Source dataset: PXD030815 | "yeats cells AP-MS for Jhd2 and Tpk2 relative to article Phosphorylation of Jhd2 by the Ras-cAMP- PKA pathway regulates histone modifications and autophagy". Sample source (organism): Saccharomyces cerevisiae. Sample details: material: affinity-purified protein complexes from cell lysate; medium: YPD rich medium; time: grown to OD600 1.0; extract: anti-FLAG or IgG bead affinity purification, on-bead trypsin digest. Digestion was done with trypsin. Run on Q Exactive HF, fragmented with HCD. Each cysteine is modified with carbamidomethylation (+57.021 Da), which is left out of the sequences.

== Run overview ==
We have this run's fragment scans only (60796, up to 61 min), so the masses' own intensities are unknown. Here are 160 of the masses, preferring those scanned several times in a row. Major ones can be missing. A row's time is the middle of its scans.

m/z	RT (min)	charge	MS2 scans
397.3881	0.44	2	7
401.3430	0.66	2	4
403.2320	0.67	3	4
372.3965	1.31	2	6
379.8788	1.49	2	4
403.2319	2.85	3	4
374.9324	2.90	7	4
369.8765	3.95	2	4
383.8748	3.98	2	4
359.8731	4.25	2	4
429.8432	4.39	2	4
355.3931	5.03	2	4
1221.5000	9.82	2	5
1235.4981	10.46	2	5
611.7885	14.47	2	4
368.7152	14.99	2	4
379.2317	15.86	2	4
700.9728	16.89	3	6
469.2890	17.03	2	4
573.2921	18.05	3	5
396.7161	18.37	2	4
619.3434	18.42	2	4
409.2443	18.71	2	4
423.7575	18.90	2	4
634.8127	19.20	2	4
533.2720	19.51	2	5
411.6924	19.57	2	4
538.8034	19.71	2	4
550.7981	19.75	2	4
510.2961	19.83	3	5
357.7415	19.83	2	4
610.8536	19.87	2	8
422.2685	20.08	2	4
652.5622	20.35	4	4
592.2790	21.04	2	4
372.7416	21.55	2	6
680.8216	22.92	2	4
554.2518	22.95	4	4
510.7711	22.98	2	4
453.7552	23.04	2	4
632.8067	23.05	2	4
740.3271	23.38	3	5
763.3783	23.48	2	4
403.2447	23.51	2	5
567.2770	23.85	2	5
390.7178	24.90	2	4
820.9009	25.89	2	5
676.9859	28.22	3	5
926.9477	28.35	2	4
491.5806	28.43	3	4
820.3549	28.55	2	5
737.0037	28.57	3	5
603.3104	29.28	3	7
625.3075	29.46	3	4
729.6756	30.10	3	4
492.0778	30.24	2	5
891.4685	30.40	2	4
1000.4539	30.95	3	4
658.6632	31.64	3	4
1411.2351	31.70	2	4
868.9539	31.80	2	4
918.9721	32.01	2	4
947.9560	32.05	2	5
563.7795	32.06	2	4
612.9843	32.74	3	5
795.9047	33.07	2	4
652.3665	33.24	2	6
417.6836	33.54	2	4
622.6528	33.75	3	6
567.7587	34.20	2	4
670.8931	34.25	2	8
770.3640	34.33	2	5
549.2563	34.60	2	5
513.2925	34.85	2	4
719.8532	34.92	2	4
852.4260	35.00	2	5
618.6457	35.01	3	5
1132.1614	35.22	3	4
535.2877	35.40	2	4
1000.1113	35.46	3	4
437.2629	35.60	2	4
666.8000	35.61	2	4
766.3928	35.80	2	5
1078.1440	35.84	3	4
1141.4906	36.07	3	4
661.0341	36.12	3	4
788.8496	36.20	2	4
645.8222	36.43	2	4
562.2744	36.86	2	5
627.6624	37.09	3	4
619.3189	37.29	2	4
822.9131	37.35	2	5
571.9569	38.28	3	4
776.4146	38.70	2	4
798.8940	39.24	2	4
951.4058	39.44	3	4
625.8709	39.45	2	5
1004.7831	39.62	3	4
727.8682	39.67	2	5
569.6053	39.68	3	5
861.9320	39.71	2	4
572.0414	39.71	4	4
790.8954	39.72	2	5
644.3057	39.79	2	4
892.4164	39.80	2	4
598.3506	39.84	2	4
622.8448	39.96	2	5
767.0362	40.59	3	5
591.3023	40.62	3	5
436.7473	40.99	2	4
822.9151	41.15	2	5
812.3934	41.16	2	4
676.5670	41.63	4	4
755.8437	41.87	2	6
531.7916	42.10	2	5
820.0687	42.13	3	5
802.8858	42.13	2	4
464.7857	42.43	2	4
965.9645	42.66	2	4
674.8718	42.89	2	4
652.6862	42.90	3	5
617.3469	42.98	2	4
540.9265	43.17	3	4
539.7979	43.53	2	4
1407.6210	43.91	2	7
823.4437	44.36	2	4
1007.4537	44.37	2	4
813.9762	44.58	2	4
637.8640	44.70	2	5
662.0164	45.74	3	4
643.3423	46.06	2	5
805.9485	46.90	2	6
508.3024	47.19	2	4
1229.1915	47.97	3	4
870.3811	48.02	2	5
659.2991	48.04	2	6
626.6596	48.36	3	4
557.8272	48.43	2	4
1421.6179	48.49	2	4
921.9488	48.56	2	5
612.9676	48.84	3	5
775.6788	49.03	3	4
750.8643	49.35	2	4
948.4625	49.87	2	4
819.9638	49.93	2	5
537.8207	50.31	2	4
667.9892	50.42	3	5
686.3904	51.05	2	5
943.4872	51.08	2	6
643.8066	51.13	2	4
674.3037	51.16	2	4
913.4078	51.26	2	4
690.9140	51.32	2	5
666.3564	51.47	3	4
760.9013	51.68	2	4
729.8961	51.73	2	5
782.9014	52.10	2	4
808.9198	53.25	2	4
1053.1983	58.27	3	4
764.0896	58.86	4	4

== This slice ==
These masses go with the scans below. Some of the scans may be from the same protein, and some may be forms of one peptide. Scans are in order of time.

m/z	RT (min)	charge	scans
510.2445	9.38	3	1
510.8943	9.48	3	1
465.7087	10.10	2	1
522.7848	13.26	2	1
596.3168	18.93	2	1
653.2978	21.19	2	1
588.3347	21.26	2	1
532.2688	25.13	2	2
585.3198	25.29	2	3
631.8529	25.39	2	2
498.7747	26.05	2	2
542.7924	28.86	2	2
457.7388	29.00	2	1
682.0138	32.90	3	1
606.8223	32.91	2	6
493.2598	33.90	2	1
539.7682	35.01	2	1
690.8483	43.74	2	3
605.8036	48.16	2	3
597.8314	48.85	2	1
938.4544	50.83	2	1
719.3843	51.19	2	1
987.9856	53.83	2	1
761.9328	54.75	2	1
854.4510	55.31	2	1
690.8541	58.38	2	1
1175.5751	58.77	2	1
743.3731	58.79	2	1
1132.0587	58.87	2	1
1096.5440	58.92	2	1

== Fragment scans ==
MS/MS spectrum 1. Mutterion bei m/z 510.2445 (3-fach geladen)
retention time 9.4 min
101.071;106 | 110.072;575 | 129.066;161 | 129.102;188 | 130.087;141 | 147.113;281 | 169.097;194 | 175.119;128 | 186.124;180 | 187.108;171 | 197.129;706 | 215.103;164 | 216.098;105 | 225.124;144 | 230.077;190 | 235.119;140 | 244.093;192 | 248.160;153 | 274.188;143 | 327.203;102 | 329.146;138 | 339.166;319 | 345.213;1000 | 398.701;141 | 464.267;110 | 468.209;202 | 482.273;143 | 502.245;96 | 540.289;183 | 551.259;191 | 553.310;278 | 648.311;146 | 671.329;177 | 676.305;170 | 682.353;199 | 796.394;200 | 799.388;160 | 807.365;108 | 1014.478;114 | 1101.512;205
Annotation: 175.119 y1 +R | 274.188 y2 +V | 540.289 y4 +HE | 671.329 y5 +M | 799.388 y6 +Q | 1014.478 y8 +SQ | 1101.512 y9 +S | 551.259 y9++ | 215.103 b2 +VD | 329.146 b3 +N | 187.108 a2 | 101.071 imm. Q | 110.072 imm. H
Likeliest peptide: VDNVSSQQMHEVR
Chance of being right: 99%
Source protein: Large ribosomal subunit protein uL10 (RPP0, P05317)

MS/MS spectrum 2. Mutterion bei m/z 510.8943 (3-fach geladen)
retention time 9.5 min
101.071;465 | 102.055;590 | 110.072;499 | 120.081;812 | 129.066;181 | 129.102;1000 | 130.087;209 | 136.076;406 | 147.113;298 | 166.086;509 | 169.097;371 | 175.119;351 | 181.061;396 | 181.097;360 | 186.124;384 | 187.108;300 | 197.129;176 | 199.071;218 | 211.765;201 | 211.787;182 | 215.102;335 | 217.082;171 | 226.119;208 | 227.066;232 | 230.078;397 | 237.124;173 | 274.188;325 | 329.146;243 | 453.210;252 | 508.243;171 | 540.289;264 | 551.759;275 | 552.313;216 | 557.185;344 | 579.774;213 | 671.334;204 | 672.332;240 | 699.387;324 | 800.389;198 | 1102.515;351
Annotation: 147.113 y1 +K | 552.313 y4 +YNK | 699.387 y5 +F | 579.774 y9++ | 129.102 y1-H2O | 130.087 y1-NH3 | 227.066 b2-NH3 | 557.185 b5-H2O | 101.071 a1 | 102.055 imm. E | 120.081 imm. F | 136.076 imm. Y
Likeliest peptide: QDESDEQFYNKK
Chance of being right: 90%
Source protein: Protein SCD6 (SCD6, P45978)

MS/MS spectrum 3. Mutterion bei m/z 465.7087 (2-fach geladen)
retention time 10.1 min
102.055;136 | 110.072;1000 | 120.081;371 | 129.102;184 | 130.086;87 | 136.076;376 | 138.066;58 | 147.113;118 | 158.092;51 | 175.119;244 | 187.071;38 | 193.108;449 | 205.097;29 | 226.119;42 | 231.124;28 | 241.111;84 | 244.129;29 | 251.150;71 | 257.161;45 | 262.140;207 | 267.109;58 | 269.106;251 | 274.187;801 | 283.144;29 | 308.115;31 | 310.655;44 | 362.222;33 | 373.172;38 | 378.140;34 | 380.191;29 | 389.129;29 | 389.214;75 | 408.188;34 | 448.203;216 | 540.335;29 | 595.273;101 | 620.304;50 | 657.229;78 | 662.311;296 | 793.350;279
Annotation: 175.119 y1 +R | 274.187 y2 +V | 389.214 y3 +D | 662.311 y6 +GTD | 793.350 y7 +M | 269.106 b2 +HM | 657.229 b6 | 158.092 y1-NH3 | 257.161 y2-NH3 | 308.115 b3-H2O | 241.111 a2 | 389.129 internal GTDD | 110.072 imm. H
Likeliest peptide: HMGTDDVR
Chance of being right: 99%
Source protein: Large ribosomal subunit protein eL31A (RPL31A, P0C2H8)

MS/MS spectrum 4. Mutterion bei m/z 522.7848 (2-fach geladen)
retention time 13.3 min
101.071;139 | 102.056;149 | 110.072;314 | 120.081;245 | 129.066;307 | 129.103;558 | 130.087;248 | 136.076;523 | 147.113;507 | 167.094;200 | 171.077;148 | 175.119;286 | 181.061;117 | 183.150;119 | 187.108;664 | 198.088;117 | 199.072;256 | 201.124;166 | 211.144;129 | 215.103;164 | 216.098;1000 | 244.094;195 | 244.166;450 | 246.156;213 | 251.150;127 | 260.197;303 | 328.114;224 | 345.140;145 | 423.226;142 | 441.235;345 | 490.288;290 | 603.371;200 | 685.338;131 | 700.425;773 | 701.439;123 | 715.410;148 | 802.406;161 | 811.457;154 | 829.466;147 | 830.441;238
Annotation: 147.113 y1 +K | 260.197 y2 +I | 490.288 y4 +TE | 603.371 y5 +L | 700.425 y6 +P | 829.466 y7 +E | 216.098 b2 +TN | 345.140 b3 +E | 129.103 y1-H2O | 130.087 y1-NH3 | 811.457 y7-H2O | 198.088 b2-H2O | 199.072 b2-NH3 | 328.114 b3-NH3 | 183.150 internal PL-CO | 211.144 internal PL | 244.094 internal NE | 441.235 internal EPLT | 102.056 imm. E
Likeliest peptide: TNEPLTEIK
Chance of being right: 90%
Source protein: Large ribosomal subunit protein uL10 (RPP0, P05317)

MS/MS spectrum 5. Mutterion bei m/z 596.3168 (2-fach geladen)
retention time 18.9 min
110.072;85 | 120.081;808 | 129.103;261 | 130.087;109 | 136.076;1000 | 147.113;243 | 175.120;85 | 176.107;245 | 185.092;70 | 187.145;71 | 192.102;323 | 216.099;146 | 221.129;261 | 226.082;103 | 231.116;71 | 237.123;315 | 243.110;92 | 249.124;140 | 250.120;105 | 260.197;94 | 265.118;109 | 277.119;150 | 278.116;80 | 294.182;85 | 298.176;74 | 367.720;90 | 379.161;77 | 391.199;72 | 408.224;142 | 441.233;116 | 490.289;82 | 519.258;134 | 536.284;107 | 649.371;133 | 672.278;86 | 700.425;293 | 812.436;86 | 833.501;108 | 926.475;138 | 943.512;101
Against scan 4, the neutral mass is about 147.06 Da heavier. The peaks in common include that scan's y1, y2, y4 and y6.
Annotation: 147.113 y1 +K | 260.197 y2 +I | 490.289 y4 +TE | 700.425 y6 +PL | 943.512 y8 +NE | 249.124 b2 +FT | 129.103 y1-H2O | 130.087 y1-NH3 | 812.436 y7-NH3 | 231.116 b2-H2O | 221.129 a2 | 441.233 internal EPLT | 120.081 imm. F
Likeliest peptide: FTNEPLTEIK
Chance of being right: 99%
Source protein: Large ribosomal subunit protein uL10 (RPP0, P05317)

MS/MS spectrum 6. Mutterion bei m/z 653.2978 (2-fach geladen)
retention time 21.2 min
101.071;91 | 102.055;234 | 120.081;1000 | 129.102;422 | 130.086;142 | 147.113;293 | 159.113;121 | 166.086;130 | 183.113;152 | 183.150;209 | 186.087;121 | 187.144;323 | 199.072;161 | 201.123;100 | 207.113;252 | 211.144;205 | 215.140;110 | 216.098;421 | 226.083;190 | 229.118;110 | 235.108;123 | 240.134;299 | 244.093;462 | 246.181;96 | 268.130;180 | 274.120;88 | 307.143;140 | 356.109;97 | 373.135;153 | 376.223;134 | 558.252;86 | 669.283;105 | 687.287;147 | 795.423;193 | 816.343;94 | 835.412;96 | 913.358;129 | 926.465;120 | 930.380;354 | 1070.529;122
Annotation: 166.086 y1 +F | 376.223 y3 +PL | 244.093 b2 +NE | 373.135 b3 +E | 816.343 b7 | 930.380 b8 +N | 226.083 b2-H2O | 356.109 b3-NH3 | 913.358 b8-NH3 | 216.098 a2 | 102.055 imm. E | 120.081 imm. F
Likeliest peptide: NEEEDAKNPLF
Chance of being right: 90%
Source protein: Large ribosomal subunit protein eL31A (RPL31A, P0C2H8) (or a close relative)

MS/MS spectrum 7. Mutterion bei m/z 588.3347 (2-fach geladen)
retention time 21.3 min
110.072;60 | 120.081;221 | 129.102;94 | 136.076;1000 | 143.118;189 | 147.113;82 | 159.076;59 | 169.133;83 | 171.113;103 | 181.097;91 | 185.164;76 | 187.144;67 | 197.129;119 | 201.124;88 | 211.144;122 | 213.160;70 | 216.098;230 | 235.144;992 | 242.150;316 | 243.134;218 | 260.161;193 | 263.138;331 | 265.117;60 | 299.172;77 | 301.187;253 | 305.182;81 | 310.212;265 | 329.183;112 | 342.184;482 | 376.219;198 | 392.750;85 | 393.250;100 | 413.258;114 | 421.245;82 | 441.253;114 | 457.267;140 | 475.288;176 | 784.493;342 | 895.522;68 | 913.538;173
Annotation: 147.113 y1 +K | 305.182 y3 +SA | 376.219 y4 +A | 475.288 y5 +V | 784.493 y8 +PVL | 392.750 y8++ | 913.538 y9 +E | 457.267 y9++ | 263.138 b2 +YV | 129.102 y1-H2O | 201.124 y2-NH3 | 895.522 y9-H2O | 235.144 a2 | 143.118 internal VA-CO | 159.076 internal AS | 169.133 internal PV-CO | 171.113 internal VA | 185.164 internal VL-CO | 197.129 internal PV | 213.160 internal VL | 310.212 internal PVL | 329.183 internal VASA | 136.076 imm. Y
Likeliest peptide: YVEPVLVASAK
Chance of being right: 99%
Source protein: Large ribosomal subunit protein eL31A (RPL31A, P0C2H8) (or a close relative)

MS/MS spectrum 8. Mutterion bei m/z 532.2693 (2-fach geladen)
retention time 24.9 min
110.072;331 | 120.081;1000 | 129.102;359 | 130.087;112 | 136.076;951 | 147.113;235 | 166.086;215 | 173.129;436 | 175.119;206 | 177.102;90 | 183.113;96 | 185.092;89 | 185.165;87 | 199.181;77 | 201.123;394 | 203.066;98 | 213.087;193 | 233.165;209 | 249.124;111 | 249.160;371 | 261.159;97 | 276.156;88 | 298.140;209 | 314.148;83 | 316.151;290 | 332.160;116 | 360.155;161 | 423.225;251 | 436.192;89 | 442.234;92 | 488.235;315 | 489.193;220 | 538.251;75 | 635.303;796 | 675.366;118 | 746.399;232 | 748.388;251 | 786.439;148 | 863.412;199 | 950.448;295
Annotation: 147.113 y1 +K | 276.156 y2 +E | 423.225 y3 +F | 538.251 y4 +D | 635.303 y5 +P | 748.388 y6 +L | 863.412 y7 +D | 950.448 y8 +S | 201.123 b2 +LS | 316.151 b3 +D | 129.102 y1-H2O | 130.087 y1-NH3 | 183.113 b2-H2O | 298.140 b3-H2O | 173.129 a2 | 185.092 internal PD-CO | 203.066 internal SD | 213.087 internal PD | 360.155 internal PDF | 120.081 imm. F
Likeliest peptide: LSDLPDFEK
Chance of being right: 99%
Source protein: Large ribosomal subunit protein uL10 (RPP0, P05317)

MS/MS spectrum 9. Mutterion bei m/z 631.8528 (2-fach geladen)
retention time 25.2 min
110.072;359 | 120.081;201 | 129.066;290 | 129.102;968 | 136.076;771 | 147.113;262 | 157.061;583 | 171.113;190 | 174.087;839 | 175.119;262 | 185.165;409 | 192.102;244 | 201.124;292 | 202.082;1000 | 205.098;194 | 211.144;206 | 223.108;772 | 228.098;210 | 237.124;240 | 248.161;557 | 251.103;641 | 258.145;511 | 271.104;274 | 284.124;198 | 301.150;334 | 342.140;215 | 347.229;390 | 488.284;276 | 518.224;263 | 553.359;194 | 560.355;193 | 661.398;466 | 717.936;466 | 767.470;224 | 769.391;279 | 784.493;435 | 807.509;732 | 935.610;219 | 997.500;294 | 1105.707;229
Annotation: 147.113 y1 +K | 784.493 y8 | 251.103 b2 +SY | 129.102 y1-H2O | 201.124 y2-NH3 | 767.470 y8-NH3 | 223.108 a2 | 258.145 internal VAS | 136.076 imm. Y
Likeliest peptide: SYVEPVLVASAK
Chance of being right: 65%
Could also be: something else (35%)
Source protein: Large ribosomal subunit protein eL31A (RPL31A, P0C2H8) (or a close relative), if the peptide is right

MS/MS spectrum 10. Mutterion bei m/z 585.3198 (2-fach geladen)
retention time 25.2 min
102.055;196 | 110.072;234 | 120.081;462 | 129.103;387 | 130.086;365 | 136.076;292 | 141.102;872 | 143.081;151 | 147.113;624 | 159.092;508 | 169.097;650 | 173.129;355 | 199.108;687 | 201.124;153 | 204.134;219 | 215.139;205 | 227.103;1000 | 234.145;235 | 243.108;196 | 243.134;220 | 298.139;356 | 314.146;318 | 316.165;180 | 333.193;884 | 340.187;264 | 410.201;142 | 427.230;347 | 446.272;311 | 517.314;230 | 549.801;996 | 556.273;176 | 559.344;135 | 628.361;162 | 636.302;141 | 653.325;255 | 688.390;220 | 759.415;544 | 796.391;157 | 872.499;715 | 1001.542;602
Annotation: 147.113 y1 +K | 333.193 y2 +W | 446.272 y3 +I | 517.314 y4 +A | 759.415 y6 +NQ | 872.499 y7 +L | 1001.542 y8 +E | 549.801 y9++ +P | 169.097 b2 +AP | 298.139 b3 +E | 653.325 b6 +LNQ | 129.103 y1-H2O | 130.086 y1-NH3 | 316.165 y2-NH3 | 636.302 b6-NH3 | 141.102 a2 | 199.108 internal PE-CO | 215.139 internal EL-CO | 227.103 internal PE | 243.108 internal NQ | 243.134 internal EL | 314.146 internal NQA | 340.187 internal PEL | 427.230 internal LNQA | 102.055 imm. E | 159.092 imm. W
Likeliest peptide: APELNQAIWK
Chance of being right: 99%
Source protein: Large ribosomal subunit protein eL31A (RPL31A, P0C2H8) (or a close relative)

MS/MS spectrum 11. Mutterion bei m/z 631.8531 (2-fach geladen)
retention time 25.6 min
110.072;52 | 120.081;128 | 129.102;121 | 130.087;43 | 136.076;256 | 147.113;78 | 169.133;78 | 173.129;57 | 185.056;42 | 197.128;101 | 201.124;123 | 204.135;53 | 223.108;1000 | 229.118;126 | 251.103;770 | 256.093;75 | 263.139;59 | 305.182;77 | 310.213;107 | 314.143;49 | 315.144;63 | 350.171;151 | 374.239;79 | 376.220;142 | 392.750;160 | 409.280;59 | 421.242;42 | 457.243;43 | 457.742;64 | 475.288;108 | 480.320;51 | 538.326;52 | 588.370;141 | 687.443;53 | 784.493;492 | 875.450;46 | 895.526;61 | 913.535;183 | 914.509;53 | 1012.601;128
Relative to scan 7, this peptide measures about 87.04 Da heavier. Shared peaks include scan 7's y1, y3, y4, y5, y8, y8++ and y9. Moved by the same mass: that scan's b2 to 350.171 (b3 here).
Annotation: 147.113 y1 +K | 305.182 y3 +SA | 376.220 y4 +A | 475.288 y5 +V | 588.370 y6 +L | 687.443 y7 +V | 784.493 y8 +P | 392.750 y8++ | 913.535 y9 +E | 1012.601 y10 +V | 251.103 b2 +SY | 350.171 b3 +V | 129.102 y1-H2O | 130.087 y1-NH3 | 201.124 y2-NH3 | 895.526 y9-H2O | 223.108 a2 | 169.133 internal PV-CO | 197.128 internal PV | 229.118 internal VE | 263.139 internal YV | 310.213 internal PVL | 409.280 internal PVLV | 480.320 internal PVLVA | 136.076 imm. Y
Likeliest peptide: SYVEPVLVASAK
Chance of being right: 99%
Source protein: Large ribosomal subunit protein eL31A (RPL31A, P0C2H8) (or a close relative)

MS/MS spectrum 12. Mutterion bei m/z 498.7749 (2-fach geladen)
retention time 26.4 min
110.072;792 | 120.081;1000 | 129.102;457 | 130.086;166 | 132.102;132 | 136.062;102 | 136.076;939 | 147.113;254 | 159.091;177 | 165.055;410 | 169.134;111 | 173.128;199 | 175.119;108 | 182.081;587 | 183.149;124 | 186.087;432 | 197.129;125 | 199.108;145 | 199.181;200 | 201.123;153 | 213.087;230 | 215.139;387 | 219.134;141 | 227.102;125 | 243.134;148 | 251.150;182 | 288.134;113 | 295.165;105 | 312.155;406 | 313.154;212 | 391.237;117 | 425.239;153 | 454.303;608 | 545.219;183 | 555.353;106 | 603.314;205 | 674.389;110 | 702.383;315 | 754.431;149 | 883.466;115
Annotation: 147.113 y1 +K | 454.303 y4 +PPI | 754.431 y6 +WN | 883.466 y7 +E | 243.134 b2 +IE | 129.102 y1-H2O | 130.086 y1-NH3 | 215.139 a2 | 159.091 imm. W
Likeliest peptide: IEWNPPIK
Chance of being right: 90%
Source protein: High-affinity methionine permease (MUP1, P50276)

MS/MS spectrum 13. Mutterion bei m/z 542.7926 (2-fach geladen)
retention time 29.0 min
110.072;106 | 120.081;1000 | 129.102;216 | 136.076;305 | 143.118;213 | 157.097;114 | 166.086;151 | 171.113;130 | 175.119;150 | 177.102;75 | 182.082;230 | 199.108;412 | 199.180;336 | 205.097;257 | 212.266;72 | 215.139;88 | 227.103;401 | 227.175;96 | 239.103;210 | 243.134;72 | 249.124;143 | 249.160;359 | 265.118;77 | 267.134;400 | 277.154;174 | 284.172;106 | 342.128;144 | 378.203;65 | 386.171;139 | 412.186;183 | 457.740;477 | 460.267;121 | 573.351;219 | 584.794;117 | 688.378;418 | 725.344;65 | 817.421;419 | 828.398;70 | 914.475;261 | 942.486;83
Annotation: 175.119 y1 +R | 460.267 y3 +WV | 573.351 y4 +I | 688.378 y5 +D | 817.421 y6 +E | 914.475 y7 +P | 457.740 y7++ | 171.113 b2 +VA | 143.118 a2 | 342.128 internal PED
Likeliest peptide: VAPEDIWVR
Chance of being right: 99%
Source protein: Large ribosomal subunit protein uL10 (RPP0, P05317)

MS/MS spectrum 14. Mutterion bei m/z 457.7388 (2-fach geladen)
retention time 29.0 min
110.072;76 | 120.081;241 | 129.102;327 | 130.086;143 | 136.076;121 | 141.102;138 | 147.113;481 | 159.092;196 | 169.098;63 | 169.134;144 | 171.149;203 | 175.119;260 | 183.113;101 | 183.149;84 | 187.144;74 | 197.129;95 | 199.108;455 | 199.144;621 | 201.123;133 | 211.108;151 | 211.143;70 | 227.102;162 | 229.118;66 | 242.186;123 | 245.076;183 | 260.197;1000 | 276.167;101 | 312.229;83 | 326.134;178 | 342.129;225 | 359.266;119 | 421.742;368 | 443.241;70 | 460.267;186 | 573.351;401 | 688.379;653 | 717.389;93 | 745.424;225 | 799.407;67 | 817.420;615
Against scan 13, the neutral mass is about 170.11 Da lighter. The peaks in common include scan 13's y1, y3, y4, y5 and y6.
Annotation: 175.119 y1 +R | 460.267 y3 +WV | 573.351 y4 +I | 688.379 y5 +D | 817.420 y6 +E | 227.102 b2 +PE | 342.129 b3 +D | 443.241 y3-NH3 | 799.407 y6-H2O | 199.108 a2 | 159.092 imm. W
Likeliest peptide: PEDIWVR
Chance of being right: 99%
Source protein: Large ribosomal subunit protein uL10 (RPP0, P05317)

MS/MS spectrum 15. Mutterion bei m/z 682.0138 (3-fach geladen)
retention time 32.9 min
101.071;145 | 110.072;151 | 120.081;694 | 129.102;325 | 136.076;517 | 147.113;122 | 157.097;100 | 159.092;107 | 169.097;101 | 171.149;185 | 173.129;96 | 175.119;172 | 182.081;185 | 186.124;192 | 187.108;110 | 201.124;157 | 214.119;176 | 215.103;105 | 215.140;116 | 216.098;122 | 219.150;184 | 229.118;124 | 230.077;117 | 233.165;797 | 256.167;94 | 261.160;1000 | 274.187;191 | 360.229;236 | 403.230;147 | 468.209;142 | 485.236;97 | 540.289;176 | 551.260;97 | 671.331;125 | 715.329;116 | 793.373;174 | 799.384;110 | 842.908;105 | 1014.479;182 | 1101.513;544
Compared with scan 1, this peptide measures about 515.31 Da heavier. The peaks in common include that scan's y1, y2, y4, y5, y6, y8, y9 and y9++.
Annotation: 175.119 y1 +R | 274.187 y2 +V | 403.230 y3 +E | 540.289 y4 +H | 671.331 y5 +M | 799.384 y6 +Q | 1014.479 y8 +SQ | 1101.513 y9 +S | 551.260 y9++ | 715.329 y12++ +DNV | 793.373 y14++ +GV | 842.908 y15++ +V | 261.160 b2 +LF | 360.229 b3 +V | 233.165 a2 | 129.102 internal VG-CO | 157.097 internal VG | 169.097 internal VS-H2O | 186.124 internal NV-CO | 187.108 internal VS | 201.124 internal EV-CO | 214.119 internal NV | 215.103 internal VD | 216.098 internal SQ | 229.118 internal EV | 230.077 internal DN | 256.167 internal VVG | 101.071 imm. Q | 110.072 imm. H | 120.081 imm. F
Likeliest peptide: LFVVGVDNVSSQQMHEVR
Chance of being right: 99%
Source protein: Large ribosomal subunit protein uL10 (RPP0, P05317)

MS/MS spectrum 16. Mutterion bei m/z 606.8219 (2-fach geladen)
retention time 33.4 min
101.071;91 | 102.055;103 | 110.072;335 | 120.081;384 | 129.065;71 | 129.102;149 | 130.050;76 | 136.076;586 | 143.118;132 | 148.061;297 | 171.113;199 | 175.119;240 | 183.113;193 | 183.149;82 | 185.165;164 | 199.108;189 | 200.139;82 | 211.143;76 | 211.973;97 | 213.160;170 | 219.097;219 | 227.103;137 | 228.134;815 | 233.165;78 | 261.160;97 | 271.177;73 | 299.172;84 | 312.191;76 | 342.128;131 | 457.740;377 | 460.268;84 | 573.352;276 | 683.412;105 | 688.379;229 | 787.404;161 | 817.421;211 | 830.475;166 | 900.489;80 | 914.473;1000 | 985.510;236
Relative to scan 13, the neutral mass is about 128.06 Da heavier. Recurring here: scan 13's y1, y3, y4, y5, y6, y7 and y7++. Moved by the same mass: that scan's b2 to 299.172 (b4 here).
Annotation: 175.119 y1 +R | 460.268 y3 +WV | 573.352 y4 +I | 688.379 y5 +D | 817.421 y6 +E | 914.473 y7 +P | 457.740 y7++ | 985.510 y8 +A | 129.065 b2 +GA | 228.134 b3 +V | 299.172 b4 +A | 101.071 a2 | 200.139 a3 | 271.177 a4 | 143.118 internal AV-CO | 171.113 internal AV | 199.108 internal PE-CO | 227.103 internal PE | 342.128 internal PED | 102.055 imm. E
Likeliest peptide: GAVAPEDIWVR
Chance of being right: 99%
Source protein: Large ribosomal subunit protein uL10 (RPP0, P05317)

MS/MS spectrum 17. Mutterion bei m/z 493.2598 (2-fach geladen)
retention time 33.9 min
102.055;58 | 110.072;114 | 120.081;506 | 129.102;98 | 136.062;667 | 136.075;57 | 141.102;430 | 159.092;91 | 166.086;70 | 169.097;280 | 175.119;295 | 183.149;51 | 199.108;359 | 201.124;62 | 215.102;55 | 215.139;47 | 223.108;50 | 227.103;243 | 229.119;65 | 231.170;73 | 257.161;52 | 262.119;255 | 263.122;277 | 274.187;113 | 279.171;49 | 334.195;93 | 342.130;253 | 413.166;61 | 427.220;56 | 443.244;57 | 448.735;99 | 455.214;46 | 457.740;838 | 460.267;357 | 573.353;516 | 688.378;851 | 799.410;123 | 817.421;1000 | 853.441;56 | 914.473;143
Relative to scan 14, the neutral mass is about 71.04 Da heavier. The peaks in common include scan 14's y1, y3, y4, y5 and y6. Shifted by that mass: that scan's b3 to 413.166 (b4 here).
Annotation: 175.119 y1 +R | 274.187 y2 +V | 460.267 y3 +W | 573.353 y4 +I | 688.378 y5 +D | 817.421 y6 +E | 914.473 y7 +P | 457.740 y7++ | 169.097 b2 +AP | 413.166 b4 +ED | 257.161 y2-NH3 | 443.244 y3-NH3 | 799.410 y6-H2O | 448.735 y7-H2O++ | 141.102 a2 | 199.108 internal PE-CO | 201.124 internal DI-CO | 227.103 internal PE | 229.119 internal DI | 342.130 internal PED | 455.214 internal PEDI | 102.055 imm. E | 159.092 imm. W
Likeliest peptide: APEDIWVR
Chance of being right: 99%
Source protein: Large ribosomal subunit protein uL10 (RPP0, P05317)

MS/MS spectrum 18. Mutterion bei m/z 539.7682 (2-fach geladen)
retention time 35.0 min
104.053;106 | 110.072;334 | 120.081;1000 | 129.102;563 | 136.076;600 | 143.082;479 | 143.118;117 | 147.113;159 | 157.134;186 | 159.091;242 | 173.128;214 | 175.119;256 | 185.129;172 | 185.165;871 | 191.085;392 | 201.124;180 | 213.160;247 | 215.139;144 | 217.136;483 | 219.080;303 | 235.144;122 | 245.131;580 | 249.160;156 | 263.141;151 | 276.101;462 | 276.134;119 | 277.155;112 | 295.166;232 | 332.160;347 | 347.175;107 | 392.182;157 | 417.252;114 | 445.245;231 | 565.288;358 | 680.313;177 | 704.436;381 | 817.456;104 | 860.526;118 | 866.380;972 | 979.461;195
Annotation: 175.119 y1 +R | 565.288 y4 +GFW | 680.313 y5 +D | 866.380 y7 +GE | 979.461 y8 +L | 213.160 b2 +VL | 185.165 a2 | 120.081 imm. F | 159.091 imm. W
Likeliest peptide: VLGEDGFWR
Chance of being right: 99%
Source protein: High-affinity methionine permease (MUP1, P50276)

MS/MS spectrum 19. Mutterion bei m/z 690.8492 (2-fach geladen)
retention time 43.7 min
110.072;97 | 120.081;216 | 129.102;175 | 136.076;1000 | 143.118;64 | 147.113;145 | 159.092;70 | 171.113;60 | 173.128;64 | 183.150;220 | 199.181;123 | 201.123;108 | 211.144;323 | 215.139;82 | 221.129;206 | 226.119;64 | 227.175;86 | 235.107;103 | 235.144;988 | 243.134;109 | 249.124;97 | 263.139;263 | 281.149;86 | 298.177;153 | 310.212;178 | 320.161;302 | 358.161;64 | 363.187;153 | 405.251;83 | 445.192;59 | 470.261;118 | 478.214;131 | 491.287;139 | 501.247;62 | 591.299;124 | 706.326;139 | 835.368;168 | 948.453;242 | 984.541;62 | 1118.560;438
Annotation: 147.113 y1 +K | 363.187 y3 +SE | 478.214 y4 +D | 591.299 y5 +I | 706.326 y6 +D | 835.368 y7 +E | 948.453 y8 +L | 1118.560 y10 +GL | 263.139 b2 +YV | 320.161 b3 +G | 129.102 y1-H2O | 235.144 a2 | 143.118 internal GL-CO | 171.113 internal GL | 199.181 internal LL-CO | 215.139 internal LE-CO | 227.175 internal LL | 243.134 internal LE | 358.161 internal LED | 445.192 internal IDSE | 136.076 imm. Y
Likeliest peptide: YVGLLEDIDSEK
Chance of being right: 99%
Source protein: Protein SCD6 (SCD6, P45978)

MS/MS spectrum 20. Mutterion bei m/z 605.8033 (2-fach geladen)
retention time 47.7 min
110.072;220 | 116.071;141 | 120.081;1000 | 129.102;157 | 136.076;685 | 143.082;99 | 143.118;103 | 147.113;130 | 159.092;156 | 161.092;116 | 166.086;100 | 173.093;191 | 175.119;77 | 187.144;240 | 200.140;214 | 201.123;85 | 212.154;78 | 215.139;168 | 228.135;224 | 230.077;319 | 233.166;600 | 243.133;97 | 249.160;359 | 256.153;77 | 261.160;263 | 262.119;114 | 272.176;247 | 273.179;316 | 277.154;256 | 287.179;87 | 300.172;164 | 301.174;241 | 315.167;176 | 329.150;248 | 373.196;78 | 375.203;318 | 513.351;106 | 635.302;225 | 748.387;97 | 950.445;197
Against scan 8, this peptide measures about 147.07 Da heavier. Recurring here: scan 8's y1, y5, y6 and y8.
Annotation: 147.113 y1 +K | 635.302 y5 | 748.387 y6 +L | 950.445 y8 +SD | 261.160 b2 +FL | 129.102 y1-H2O | 233.166 a2 | 120.081 imm. F
Likeliest peptide: FLSDLPDFEK
Chance of being right: 75%
Could also be: something else (25%)
Source protein: Large ribosomal subunit protein uL10 (RPP0, P05317), if the peptide is right

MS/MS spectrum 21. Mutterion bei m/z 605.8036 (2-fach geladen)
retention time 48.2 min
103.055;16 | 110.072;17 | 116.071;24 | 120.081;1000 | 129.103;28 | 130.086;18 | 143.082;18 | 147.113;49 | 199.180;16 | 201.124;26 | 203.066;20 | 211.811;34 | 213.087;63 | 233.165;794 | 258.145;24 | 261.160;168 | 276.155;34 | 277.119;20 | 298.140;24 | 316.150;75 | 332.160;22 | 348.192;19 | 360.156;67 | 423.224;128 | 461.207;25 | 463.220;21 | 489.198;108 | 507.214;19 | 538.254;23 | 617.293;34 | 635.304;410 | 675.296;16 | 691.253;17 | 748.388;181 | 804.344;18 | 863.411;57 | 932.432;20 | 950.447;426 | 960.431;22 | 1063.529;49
Relative to scan 8, the neutral mass is about 147.07 Da heavier. Shared peaks include that scan's y1, y2, y3, y4, y5, y6, y7 and y8. Shifted by that mass: that scan's b2 to 348.192 (b3 here), b3 to 463.220 (b4 here).
Annotation: 147.113 y1 +K | 276.155 y2 +E | 423.224 y3 +F | 538.254 y4 +D | 635.304 y5 +P | 748.388 y6 +L | 863.411 y7 +D | 950.447 y8 +S | 1063.529 y9 +L | 261.160 b2 +FL | 348.192 b3 +S | 463.220 b4 +D | 129.103 y1-H2O | 130.086 y1-NH3 | 258.145 y2-H2O | 617.293 y5-H2O | 932.432 y8-H2O | 233.165 a2 | 201.124 internal LS | 203.066 internal SD | 213.087 internal PD | 277.119 internal FE | 298.140 internal LSD-H2O | 316.150 internal LSD | 360.156 internal PDF | 489.198 internal PDFE | 120.081 imm. F
Likeliest peptide: FLSDLPDFEK
Chance of being right: 99%
Source protein: Large ribosomal subunit protein uL10 (RPP0, P05317)

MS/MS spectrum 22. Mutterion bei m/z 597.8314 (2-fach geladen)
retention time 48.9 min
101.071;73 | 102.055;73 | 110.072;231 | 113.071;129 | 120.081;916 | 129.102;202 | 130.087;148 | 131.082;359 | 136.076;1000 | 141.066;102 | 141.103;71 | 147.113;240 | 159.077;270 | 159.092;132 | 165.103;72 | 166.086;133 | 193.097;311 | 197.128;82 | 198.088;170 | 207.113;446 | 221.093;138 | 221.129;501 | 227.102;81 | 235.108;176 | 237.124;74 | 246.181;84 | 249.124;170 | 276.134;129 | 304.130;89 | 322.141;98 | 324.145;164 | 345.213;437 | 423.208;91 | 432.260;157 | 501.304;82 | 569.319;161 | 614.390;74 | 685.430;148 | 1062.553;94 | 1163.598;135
Annotation: 147.113 y1 +K | 345.213 y3 +PT | 501.304 y5 +GV | 614.390 y6 +L | 685.430 y7 +A | 235.108 b2 +SF | 129.102 y1-H2O | 130.087 y1-NH3 | 207.113 a2 | 101.071 imm. Q | 120.081 imm. F
Likeliest peptide: SFFQALGVPTK
Chance of being right: 99%
Source protein: Large ribosomal subunit protein uL10 (RPP0, P05317)

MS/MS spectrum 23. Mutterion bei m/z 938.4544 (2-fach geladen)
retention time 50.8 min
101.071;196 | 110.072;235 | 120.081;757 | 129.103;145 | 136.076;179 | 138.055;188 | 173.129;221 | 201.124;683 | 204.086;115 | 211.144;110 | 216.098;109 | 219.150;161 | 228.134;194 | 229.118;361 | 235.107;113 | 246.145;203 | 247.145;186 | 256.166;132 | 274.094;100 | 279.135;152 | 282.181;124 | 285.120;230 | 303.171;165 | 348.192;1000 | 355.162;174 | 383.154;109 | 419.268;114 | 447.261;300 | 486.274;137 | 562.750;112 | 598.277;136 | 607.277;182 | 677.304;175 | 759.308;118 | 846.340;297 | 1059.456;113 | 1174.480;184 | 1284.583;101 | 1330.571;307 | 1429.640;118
Annotation: 285.120 y2 +HE | 759.308 y6 | 846.340 y7 +S | 1059.456 y9 +NV | 1174.480 y10 +D | 1330.571 y12 +GV | 1429.640 y13 +V | 201.124 b2 +SL | 348.192 b3 +F | 447.261 b4 +V | 173.129 a2 | 419.268 a4 | 216.098 internal SQ | 219.150 internal FV-CO | 247.145 internal FV | 256.166 internal VVG | 101.071 imm. Q | 110.072 imm. H | 120.081 imm. F
Likeliest peptide: SLFVVGVDNVSSQQMHE
Chance of being right: 90%
Source protein: Large ribosomal subunit protein uL10 (RPP0, P05317)

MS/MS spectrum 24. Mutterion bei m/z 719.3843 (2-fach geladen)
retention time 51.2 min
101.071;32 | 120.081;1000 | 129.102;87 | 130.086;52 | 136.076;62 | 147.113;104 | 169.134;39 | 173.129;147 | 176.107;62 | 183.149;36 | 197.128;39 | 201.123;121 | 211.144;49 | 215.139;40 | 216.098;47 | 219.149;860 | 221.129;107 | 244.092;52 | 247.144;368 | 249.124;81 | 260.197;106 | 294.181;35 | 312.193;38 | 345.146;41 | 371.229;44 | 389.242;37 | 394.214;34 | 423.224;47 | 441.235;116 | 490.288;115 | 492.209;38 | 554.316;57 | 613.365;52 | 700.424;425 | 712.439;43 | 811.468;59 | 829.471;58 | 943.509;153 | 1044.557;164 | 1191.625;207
Against scan 5, this peptide measures about 246.14 Da heavier. Recurring here: scan 5's y1, y2, y4, y6 and y8.
Annotation: 147.113 y1 +K | 260.197 y2 +I | 389.242 y3 +E | 490.288 y4 +T | 700.424 y6 +PL | 829.471 y7 +E | 943.509 y8 +N | 1044.557 y9 +T | 1191.625 y10 +F | 247.144 b2 +FV | 394.214 b3 +F | 129.102 y1-H2O | 130.086 y1-NH3 | 371.229 y3-H2O | 219.149 a2 | 183.149 internal PL-CO | 197.128 internal LT-H2O | 211.144 internal PL | 215.139 internal LT | 216.098 internal TN | 221.129 internal FT-CO | 244.092 internal NE | 249.124 internal FT | 294.181 internal PLT-H2O | 312.193 internal PLT | 441.235 internal EPLT | 492.209 internal FTNE | 554.316 internal PLTEI | 120.081 imm. F
Likeliest peptide: FVFTNEPLTEIK
Chance of being right: 99%
Source protein: Large ribosomal subunit protein uL10 (RPP0, P05317)

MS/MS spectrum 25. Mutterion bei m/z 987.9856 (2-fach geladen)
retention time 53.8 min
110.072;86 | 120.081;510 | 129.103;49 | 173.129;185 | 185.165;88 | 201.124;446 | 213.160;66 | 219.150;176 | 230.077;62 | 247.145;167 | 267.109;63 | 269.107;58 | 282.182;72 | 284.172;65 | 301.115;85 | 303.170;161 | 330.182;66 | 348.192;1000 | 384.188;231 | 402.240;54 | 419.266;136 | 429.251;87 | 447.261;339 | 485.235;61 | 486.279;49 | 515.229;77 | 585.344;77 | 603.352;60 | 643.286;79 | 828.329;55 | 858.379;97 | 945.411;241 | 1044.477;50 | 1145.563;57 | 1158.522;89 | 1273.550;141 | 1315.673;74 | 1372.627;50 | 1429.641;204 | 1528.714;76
Compared with scan 23, this peptide measures about 99.06 Da heavier. Shared peaks include scan 23's b2, b3 and b4. Moved by the same mass: scan 23's y2 to 384.188 (y3 here), y6 to 858.379 (y7 here), y7 to 945.411 (y8 here), y9 to 1158.522 (y10 here), y10 to 1273.550 (y11 here).
Annotation: 384.188 y3 +HEV | 515.229 y4 +M | 643.286 y5 +Q | 858.379 y7 +SQ | 945.411 y8 +S | 1044.477 y9 +V | 1158.522 y10 +N | 1273.550 y11 +D | 1372.627 y12 +V | 1429.641 y13 +G | 1528.714 y14 +V | 201.124 b2 +SL | 348.192 b3 +F | 447.261 b4 +V | 603.352 b6 +VG | 330.182 b3-H2O | 429.251 b4-H2O | 585.344 b6-H2O | 173.129 a2 | 419.266 a4 | 219.150 internal FV-CO | 230.077 internal DN | 247.145 internal FV | 267.109 internal HE | 269.107 internal MH | 110.072 imm. H | 120.081 imm. F
Likeliest peptide: SLFVVGVDNVSSQQMHEV
Chance of being right: 99%
Source protein: Large ribosomal subunit protein uL10 (RPP0, P05317)

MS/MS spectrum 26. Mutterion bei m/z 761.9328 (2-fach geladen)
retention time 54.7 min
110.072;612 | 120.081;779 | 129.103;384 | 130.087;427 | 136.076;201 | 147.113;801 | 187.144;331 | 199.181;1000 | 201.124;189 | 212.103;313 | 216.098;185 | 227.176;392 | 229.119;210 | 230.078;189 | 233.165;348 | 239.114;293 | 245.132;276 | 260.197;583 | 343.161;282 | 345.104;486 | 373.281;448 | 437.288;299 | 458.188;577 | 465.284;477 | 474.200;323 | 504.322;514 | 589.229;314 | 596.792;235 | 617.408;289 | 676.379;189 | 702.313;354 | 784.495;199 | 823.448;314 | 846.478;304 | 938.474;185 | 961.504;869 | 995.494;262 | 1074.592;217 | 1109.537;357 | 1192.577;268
Annotation: 147.113 y1 +K | 784.495 y8 | 129.103 y1-H2O | 130.087 y1-NH3 | 201.124 y2-NH3 | 233.165 a2 | 120.081 imm. F | 136.076 imm. Y
Likeliest peptide: LFSYVEPVLVASAK
Chance of being right: 45%
Could also be: LITEETDPLHIIK picked at isotope +1 (10%); something else (45%)
Source protein: Large ribosomal subunit protein eL31A (RPL31A, P0C2H8) (or a close relative), if the peptide is right

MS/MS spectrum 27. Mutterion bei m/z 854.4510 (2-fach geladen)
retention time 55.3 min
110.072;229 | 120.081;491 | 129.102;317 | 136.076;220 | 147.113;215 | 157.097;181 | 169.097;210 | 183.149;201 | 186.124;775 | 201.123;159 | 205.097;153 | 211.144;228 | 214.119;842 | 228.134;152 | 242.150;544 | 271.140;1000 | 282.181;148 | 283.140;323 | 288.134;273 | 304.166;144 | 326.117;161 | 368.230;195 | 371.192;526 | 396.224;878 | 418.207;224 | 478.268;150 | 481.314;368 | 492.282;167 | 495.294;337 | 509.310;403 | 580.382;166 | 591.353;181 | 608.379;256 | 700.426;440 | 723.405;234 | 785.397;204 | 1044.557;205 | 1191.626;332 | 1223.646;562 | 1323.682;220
Relative to scan 24, this peptide measures about 270.13 Da heavier. Shared peaks include that scan's y1, y6, y9 and y10.
Annotation: 147.113 y1 +K | 700.426 y6 | 1044.557 y9 +TNE | 1191.626 y10 +F | 214.119 b2 +NV | 271.140 b3 +G | 418.207 b4 +F | 129.102 y1-H2O | 186.124 a2 | 304.166 internal VGF | 120.081 imm. F
Likeliest peptide: NVGFVFTNEPLTEIK
Chance of being right: 99%
Source protein: Large ribosomal subunit protein uL10 (RPP0, P05317)

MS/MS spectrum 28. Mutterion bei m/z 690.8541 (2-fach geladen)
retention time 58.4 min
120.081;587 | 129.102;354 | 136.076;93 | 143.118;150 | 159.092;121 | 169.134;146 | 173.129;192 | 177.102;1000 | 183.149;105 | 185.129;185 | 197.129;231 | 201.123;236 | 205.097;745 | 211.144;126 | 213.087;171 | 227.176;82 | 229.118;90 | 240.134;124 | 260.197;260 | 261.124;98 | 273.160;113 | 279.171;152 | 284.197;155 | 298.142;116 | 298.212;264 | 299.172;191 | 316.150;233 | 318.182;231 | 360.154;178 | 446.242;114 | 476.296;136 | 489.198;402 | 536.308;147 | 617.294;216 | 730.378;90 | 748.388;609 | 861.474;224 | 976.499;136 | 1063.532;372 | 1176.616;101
Annotation: 260.197 y2 +KL | 536.308 y4 +FE | 748.388 y6 +PD | 861.474 y7 +L | 976.499 y8 +D | 1063.532 y9 +S | 1176.616 y10 +L | 205.097 b2 +GF | 318.182 b3 +L | 730.378 b7 | 177.102 a2 | 173.129 internal LS-CO | 183.149 internal LP-CO | 201.123 internal LS | 211.144 internal LP | 213.087 internal PD | 229.118 internal DL | 298.142 internal LSD-H2O | 316.150 internal LSD | 360.154 internal PDF | 489.198 internal PDFE | 617.294 internal PDFEK | 120.081 imm. F
Likeliest peptide: GFLSDLPDFEKL
Chance of being right: 99%
Source protein: Large ribosomal subunit protein uL10 (RPP0, P05317)

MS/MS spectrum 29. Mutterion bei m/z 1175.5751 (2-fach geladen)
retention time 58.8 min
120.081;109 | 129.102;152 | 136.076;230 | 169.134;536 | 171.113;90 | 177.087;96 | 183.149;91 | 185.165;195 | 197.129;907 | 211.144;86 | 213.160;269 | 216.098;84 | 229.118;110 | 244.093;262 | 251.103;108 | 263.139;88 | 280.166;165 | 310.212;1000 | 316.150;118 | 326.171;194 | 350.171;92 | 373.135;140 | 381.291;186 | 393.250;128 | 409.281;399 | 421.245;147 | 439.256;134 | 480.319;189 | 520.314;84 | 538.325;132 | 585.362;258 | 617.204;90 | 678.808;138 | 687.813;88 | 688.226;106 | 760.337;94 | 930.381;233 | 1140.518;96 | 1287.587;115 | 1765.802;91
Compared with scan 6, the neutral mass is about 1044.55 Da heavier. Recurring here: that scan's b2, b3 and b8.
Annotation: 177.087 y2 +AS | 585.362 y6 | 244.093 b2 +NE | 373.135 b3 +E | 617.204 b5 +ED | 930.381 b8 +AKN | 1140.518 b10 +PL | 1287.587 b11 +F | 687.813 b12++ +S | 1765.802 b15 +YVE | 678.808 b12-H2O++ | 760.337 b13-H2O++ | 216.098 a2 | 310.212 internal PVL | 326.171 internal VEP | 350.171 internal SYV | 409.281 internal PVLV | 439.256 internal EPVL | 480.319 internal PVLVA | 120.081 imm. F | 136.076 imm. Y
Likeliest peptide: NEEEDAKNPLFSYVEPVLVAS
Chance of being right: 90%
Source protein: Large ribosomal subunit protein eL31A (RPL31A, P0C2H8) (or a close relative)

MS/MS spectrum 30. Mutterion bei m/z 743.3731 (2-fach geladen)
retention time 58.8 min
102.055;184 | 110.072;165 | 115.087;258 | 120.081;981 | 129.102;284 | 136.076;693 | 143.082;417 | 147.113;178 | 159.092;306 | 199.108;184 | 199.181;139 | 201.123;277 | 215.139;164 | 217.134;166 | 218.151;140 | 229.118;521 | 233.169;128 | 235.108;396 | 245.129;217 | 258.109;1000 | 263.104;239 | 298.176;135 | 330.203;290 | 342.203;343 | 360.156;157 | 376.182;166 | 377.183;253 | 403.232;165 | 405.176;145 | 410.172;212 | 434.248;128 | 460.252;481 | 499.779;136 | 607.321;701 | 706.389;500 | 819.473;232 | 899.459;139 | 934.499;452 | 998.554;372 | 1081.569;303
Annotation: 147.113 y1 +K | 218.151 y2 +A | 403.232 y4 +GQ | 460.252 y5 +G | 607.321 y6 +F | 706.389 y7 +V | 819.473 y8 +I | 934.499 y9 +D | 1081.569 y10 +F | 143.082 b2 +AA | 258.109 b3 +D | 405.176 b4 +F | 129.102 y1-H2O | 201.123 y2-NH3 | 115.087 a2 | 377.183 a4 | 229.118 internal DI | 235.108 internal DF-CO | 263.104 internal DF | 410.172 internal DFF | 120.081 imm. F
Likeliest peptide: AADFFDIVFGGQAK
Chance of being right: 99%
Source protein: High-affinity methionine permease (MUP1, P50276)

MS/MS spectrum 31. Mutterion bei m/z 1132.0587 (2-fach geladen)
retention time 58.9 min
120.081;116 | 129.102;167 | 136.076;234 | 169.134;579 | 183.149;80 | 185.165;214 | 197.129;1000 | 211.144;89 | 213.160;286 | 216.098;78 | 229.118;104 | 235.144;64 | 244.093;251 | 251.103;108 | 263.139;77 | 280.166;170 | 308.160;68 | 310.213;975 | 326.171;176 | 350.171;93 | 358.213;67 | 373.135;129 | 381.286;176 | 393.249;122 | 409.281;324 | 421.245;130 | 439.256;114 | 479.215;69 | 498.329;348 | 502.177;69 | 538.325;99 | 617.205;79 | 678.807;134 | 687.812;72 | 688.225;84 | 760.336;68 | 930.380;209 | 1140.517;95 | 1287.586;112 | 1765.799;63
Relative to scan 29, the neutral mass is about 87.03 Da lighter. The peaks in common include that scan's b2, b3, b5, b8, b10, b11, b12++ and b15. Shifted by that mass: that scan's y6 to 498.329 (y5 here).
Annotation: 498.329 y5 | 244.093 b2 +NE | 373.135 b3 +E | 502.177 b4 +E | 617.205 b5 +D | 930.380 b8 +AKN | 1140.517 b10 +PL | 1287.586 b11 +F | 687.812 b12++ +S | 1765.799 b15 +YVE | 678.807 b12-H2O++ | 760.336 b13-H2O++ | 216.098 a2 | 308.160 internal VEP-H2O | 310.213 internal PVL | 326.171 internal VEP | 350.171 internal SYV | 358.213 internal PLF | 409.281 internal PVLV | 439.256 internal EPVL | 479.215 internal SYVE | 120.081 imm. F | 136.076 imm. Y
Likeliest peptide: NEEEDAKNPLFSYVEPVLVA
Chance of being right: 90%
Source protein: Large ribosomal subunit protein eL31A (RPL31A, P0C2H8) (or a close relative)

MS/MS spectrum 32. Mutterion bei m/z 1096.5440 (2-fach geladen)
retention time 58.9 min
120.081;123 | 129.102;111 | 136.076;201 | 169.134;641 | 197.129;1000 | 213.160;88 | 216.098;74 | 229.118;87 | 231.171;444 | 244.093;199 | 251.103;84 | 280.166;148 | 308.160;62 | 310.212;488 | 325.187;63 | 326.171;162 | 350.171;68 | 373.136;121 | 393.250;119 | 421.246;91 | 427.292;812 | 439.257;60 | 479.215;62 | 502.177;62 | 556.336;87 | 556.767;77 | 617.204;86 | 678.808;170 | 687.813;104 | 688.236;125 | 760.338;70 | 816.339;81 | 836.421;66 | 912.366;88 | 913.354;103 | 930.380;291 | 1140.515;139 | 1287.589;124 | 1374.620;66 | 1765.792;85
Compared with scan 31, the neutral mass is about 71.03 Da lighter. Shared peaks include that scan's b3, b4, b5, b8, b10, b11, b12++ and b15. Shifted by that mass: scan 31's y5 to 427.292 (y4 here).
Annotation: 231.171 y2 +LV | 427.292 y4 +PV | 556.336 y5 +E | 244.093 b2 +NE | 373.136 b3 +E | 502.177 b4 +E | 617.204 b5 +D | 688.236 b6 +A | 816.339 b7 +K | 930.380 b8 +N | 1140.515 b10 +PL | 1287.589 b11 +F | 1374.620 b12 +S | 687.813 b12++ | 1765.792 b15 +YVE | 213.160 y2-H2O | 912.366 b8-H2O | 913.354 b8-NH3 | 678.808 b12-H2O++ | 760.338 b13-H2O++ | 216.098 a2 | 169.134 internal PV-CO | 197.129 internal PV | 229.118 internal VE | 251.103 internal SY | 308.160 internal VEP-H2O | 310.212 internal PVL | 325.187 internal NPL | 326.171 internal VEP | 350.171 internal SYV | 439.257 internal EPVL | 479.215 internal SYVE | 120.081 imm. F | 136.076 imm. Y
Likeliest peptide: NEEEDAKNPLFSYVEPVLV
Chance of being right: 99%
Source protein: Large ribosomal subunit protein eL31A (RPL31A, P0C2H8) (or a close relative)

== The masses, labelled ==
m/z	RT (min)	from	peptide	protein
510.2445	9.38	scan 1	VDNVSSQQMHEVR	RPP0
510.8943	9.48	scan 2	QDESDEQFYNKK	SCD6
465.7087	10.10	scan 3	HMGTDDVR	RPL31A
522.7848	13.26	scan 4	TNEPLTEIK	RPP0
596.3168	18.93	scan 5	FTNEPLTEIK	RPP0
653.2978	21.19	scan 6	NEEEDAKNPLF	RPL31A (or a close relative)
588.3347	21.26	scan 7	YVEPVLVASAK	RPL31A (or a close relative)
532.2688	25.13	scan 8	LSDLPDFEK	RPP0
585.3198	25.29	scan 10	APELNQAIWK	RPL31A (or a close relative)
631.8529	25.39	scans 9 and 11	SYVEPVLVASAK	RPL31A (or a close relative)
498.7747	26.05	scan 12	IEWNPPIK	MUP1
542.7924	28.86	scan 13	VAPEDIWVR	RPP0
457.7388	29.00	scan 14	PEDIWVR	RPP0
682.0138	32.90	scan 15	LFVVGVDNVSSQQMHEVR	RPP0
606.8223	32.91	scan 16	GAVAPEDIWVR	RPP0
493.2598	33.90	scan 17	APEDIWVR	RPP0
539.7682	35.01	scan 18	VLGEDGFWR	MUP1
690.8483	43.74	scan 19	YVGLLEDIDSEK	SCD6
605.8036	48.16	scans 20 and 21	FLSDLPDFEK	RPP0
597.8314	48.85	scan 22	SFFQALGVPTK	RPP0
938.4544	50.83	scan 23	SLFVVGVDNVSSQQMHE	RPP0
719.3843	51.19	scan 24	FVFTNEPLTEIK	RPP0
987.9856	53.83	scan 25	SLFVVGVDNVSSQQMHEV	RPP0
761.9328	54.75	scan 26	LFSYVEPVLVASAK (only a guess)	RPL31A (or a close relative), if the peptide is right
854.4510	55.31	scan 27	NVGFVFTNEPLTEIK	RPP0
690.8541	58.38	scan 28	GFLSDLPDFEKL	RPP0
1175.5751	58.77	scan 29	NEEEDAKNPLFSYVEPVLVAS	RPL31A (or a close relative)
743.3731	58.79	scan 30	AADFFDIVFGGQAK	MUP1
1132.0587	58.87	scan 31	NEEEDAKNPLFSYVEPVLVA	RPL31A (or a close relative)
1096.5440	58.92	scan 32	NEEEDAKNPLFSYVEPVLV	RPL31A (or a close relative)

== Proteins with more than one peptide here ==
- Scans 1, 4, 5, 8, 13, 14, 15, 16, 17, 21, 22, 23, 24, 25, 27 and 28: 16 peptides of Large ribosomal subunit protein uL10 (RPP0, P05317). These scans cover residues 24-42, 65-76, 83-97, 112-122 and 134-144 of its 312 residues. Scan 20 may belong here too.
- Scans 2 and 19: 2 peptides of Protein SCD6 (SCD6, P45978). These scans cover residues 19-30 and 235-246 of its 349 residues.
- Scans 3, 6, 7, 10, 11, 29, 31 and 32: 8 peptides of Large ribosomal subunit protein eL31A (RPL31A, P0C2H8). These scans cover residues 43-50, 52-61 and 80-102 of its 113 residues. 7 of the peptides could also come from a close relative. Scans 9 and 26 may belong here too.
- Scans 12, 18 and 30: 3 peptides of High-affinity methionine permease (MUP1, P50276). These scans cover residues 326-339, 447-454 and 528-536 of its 574 residues.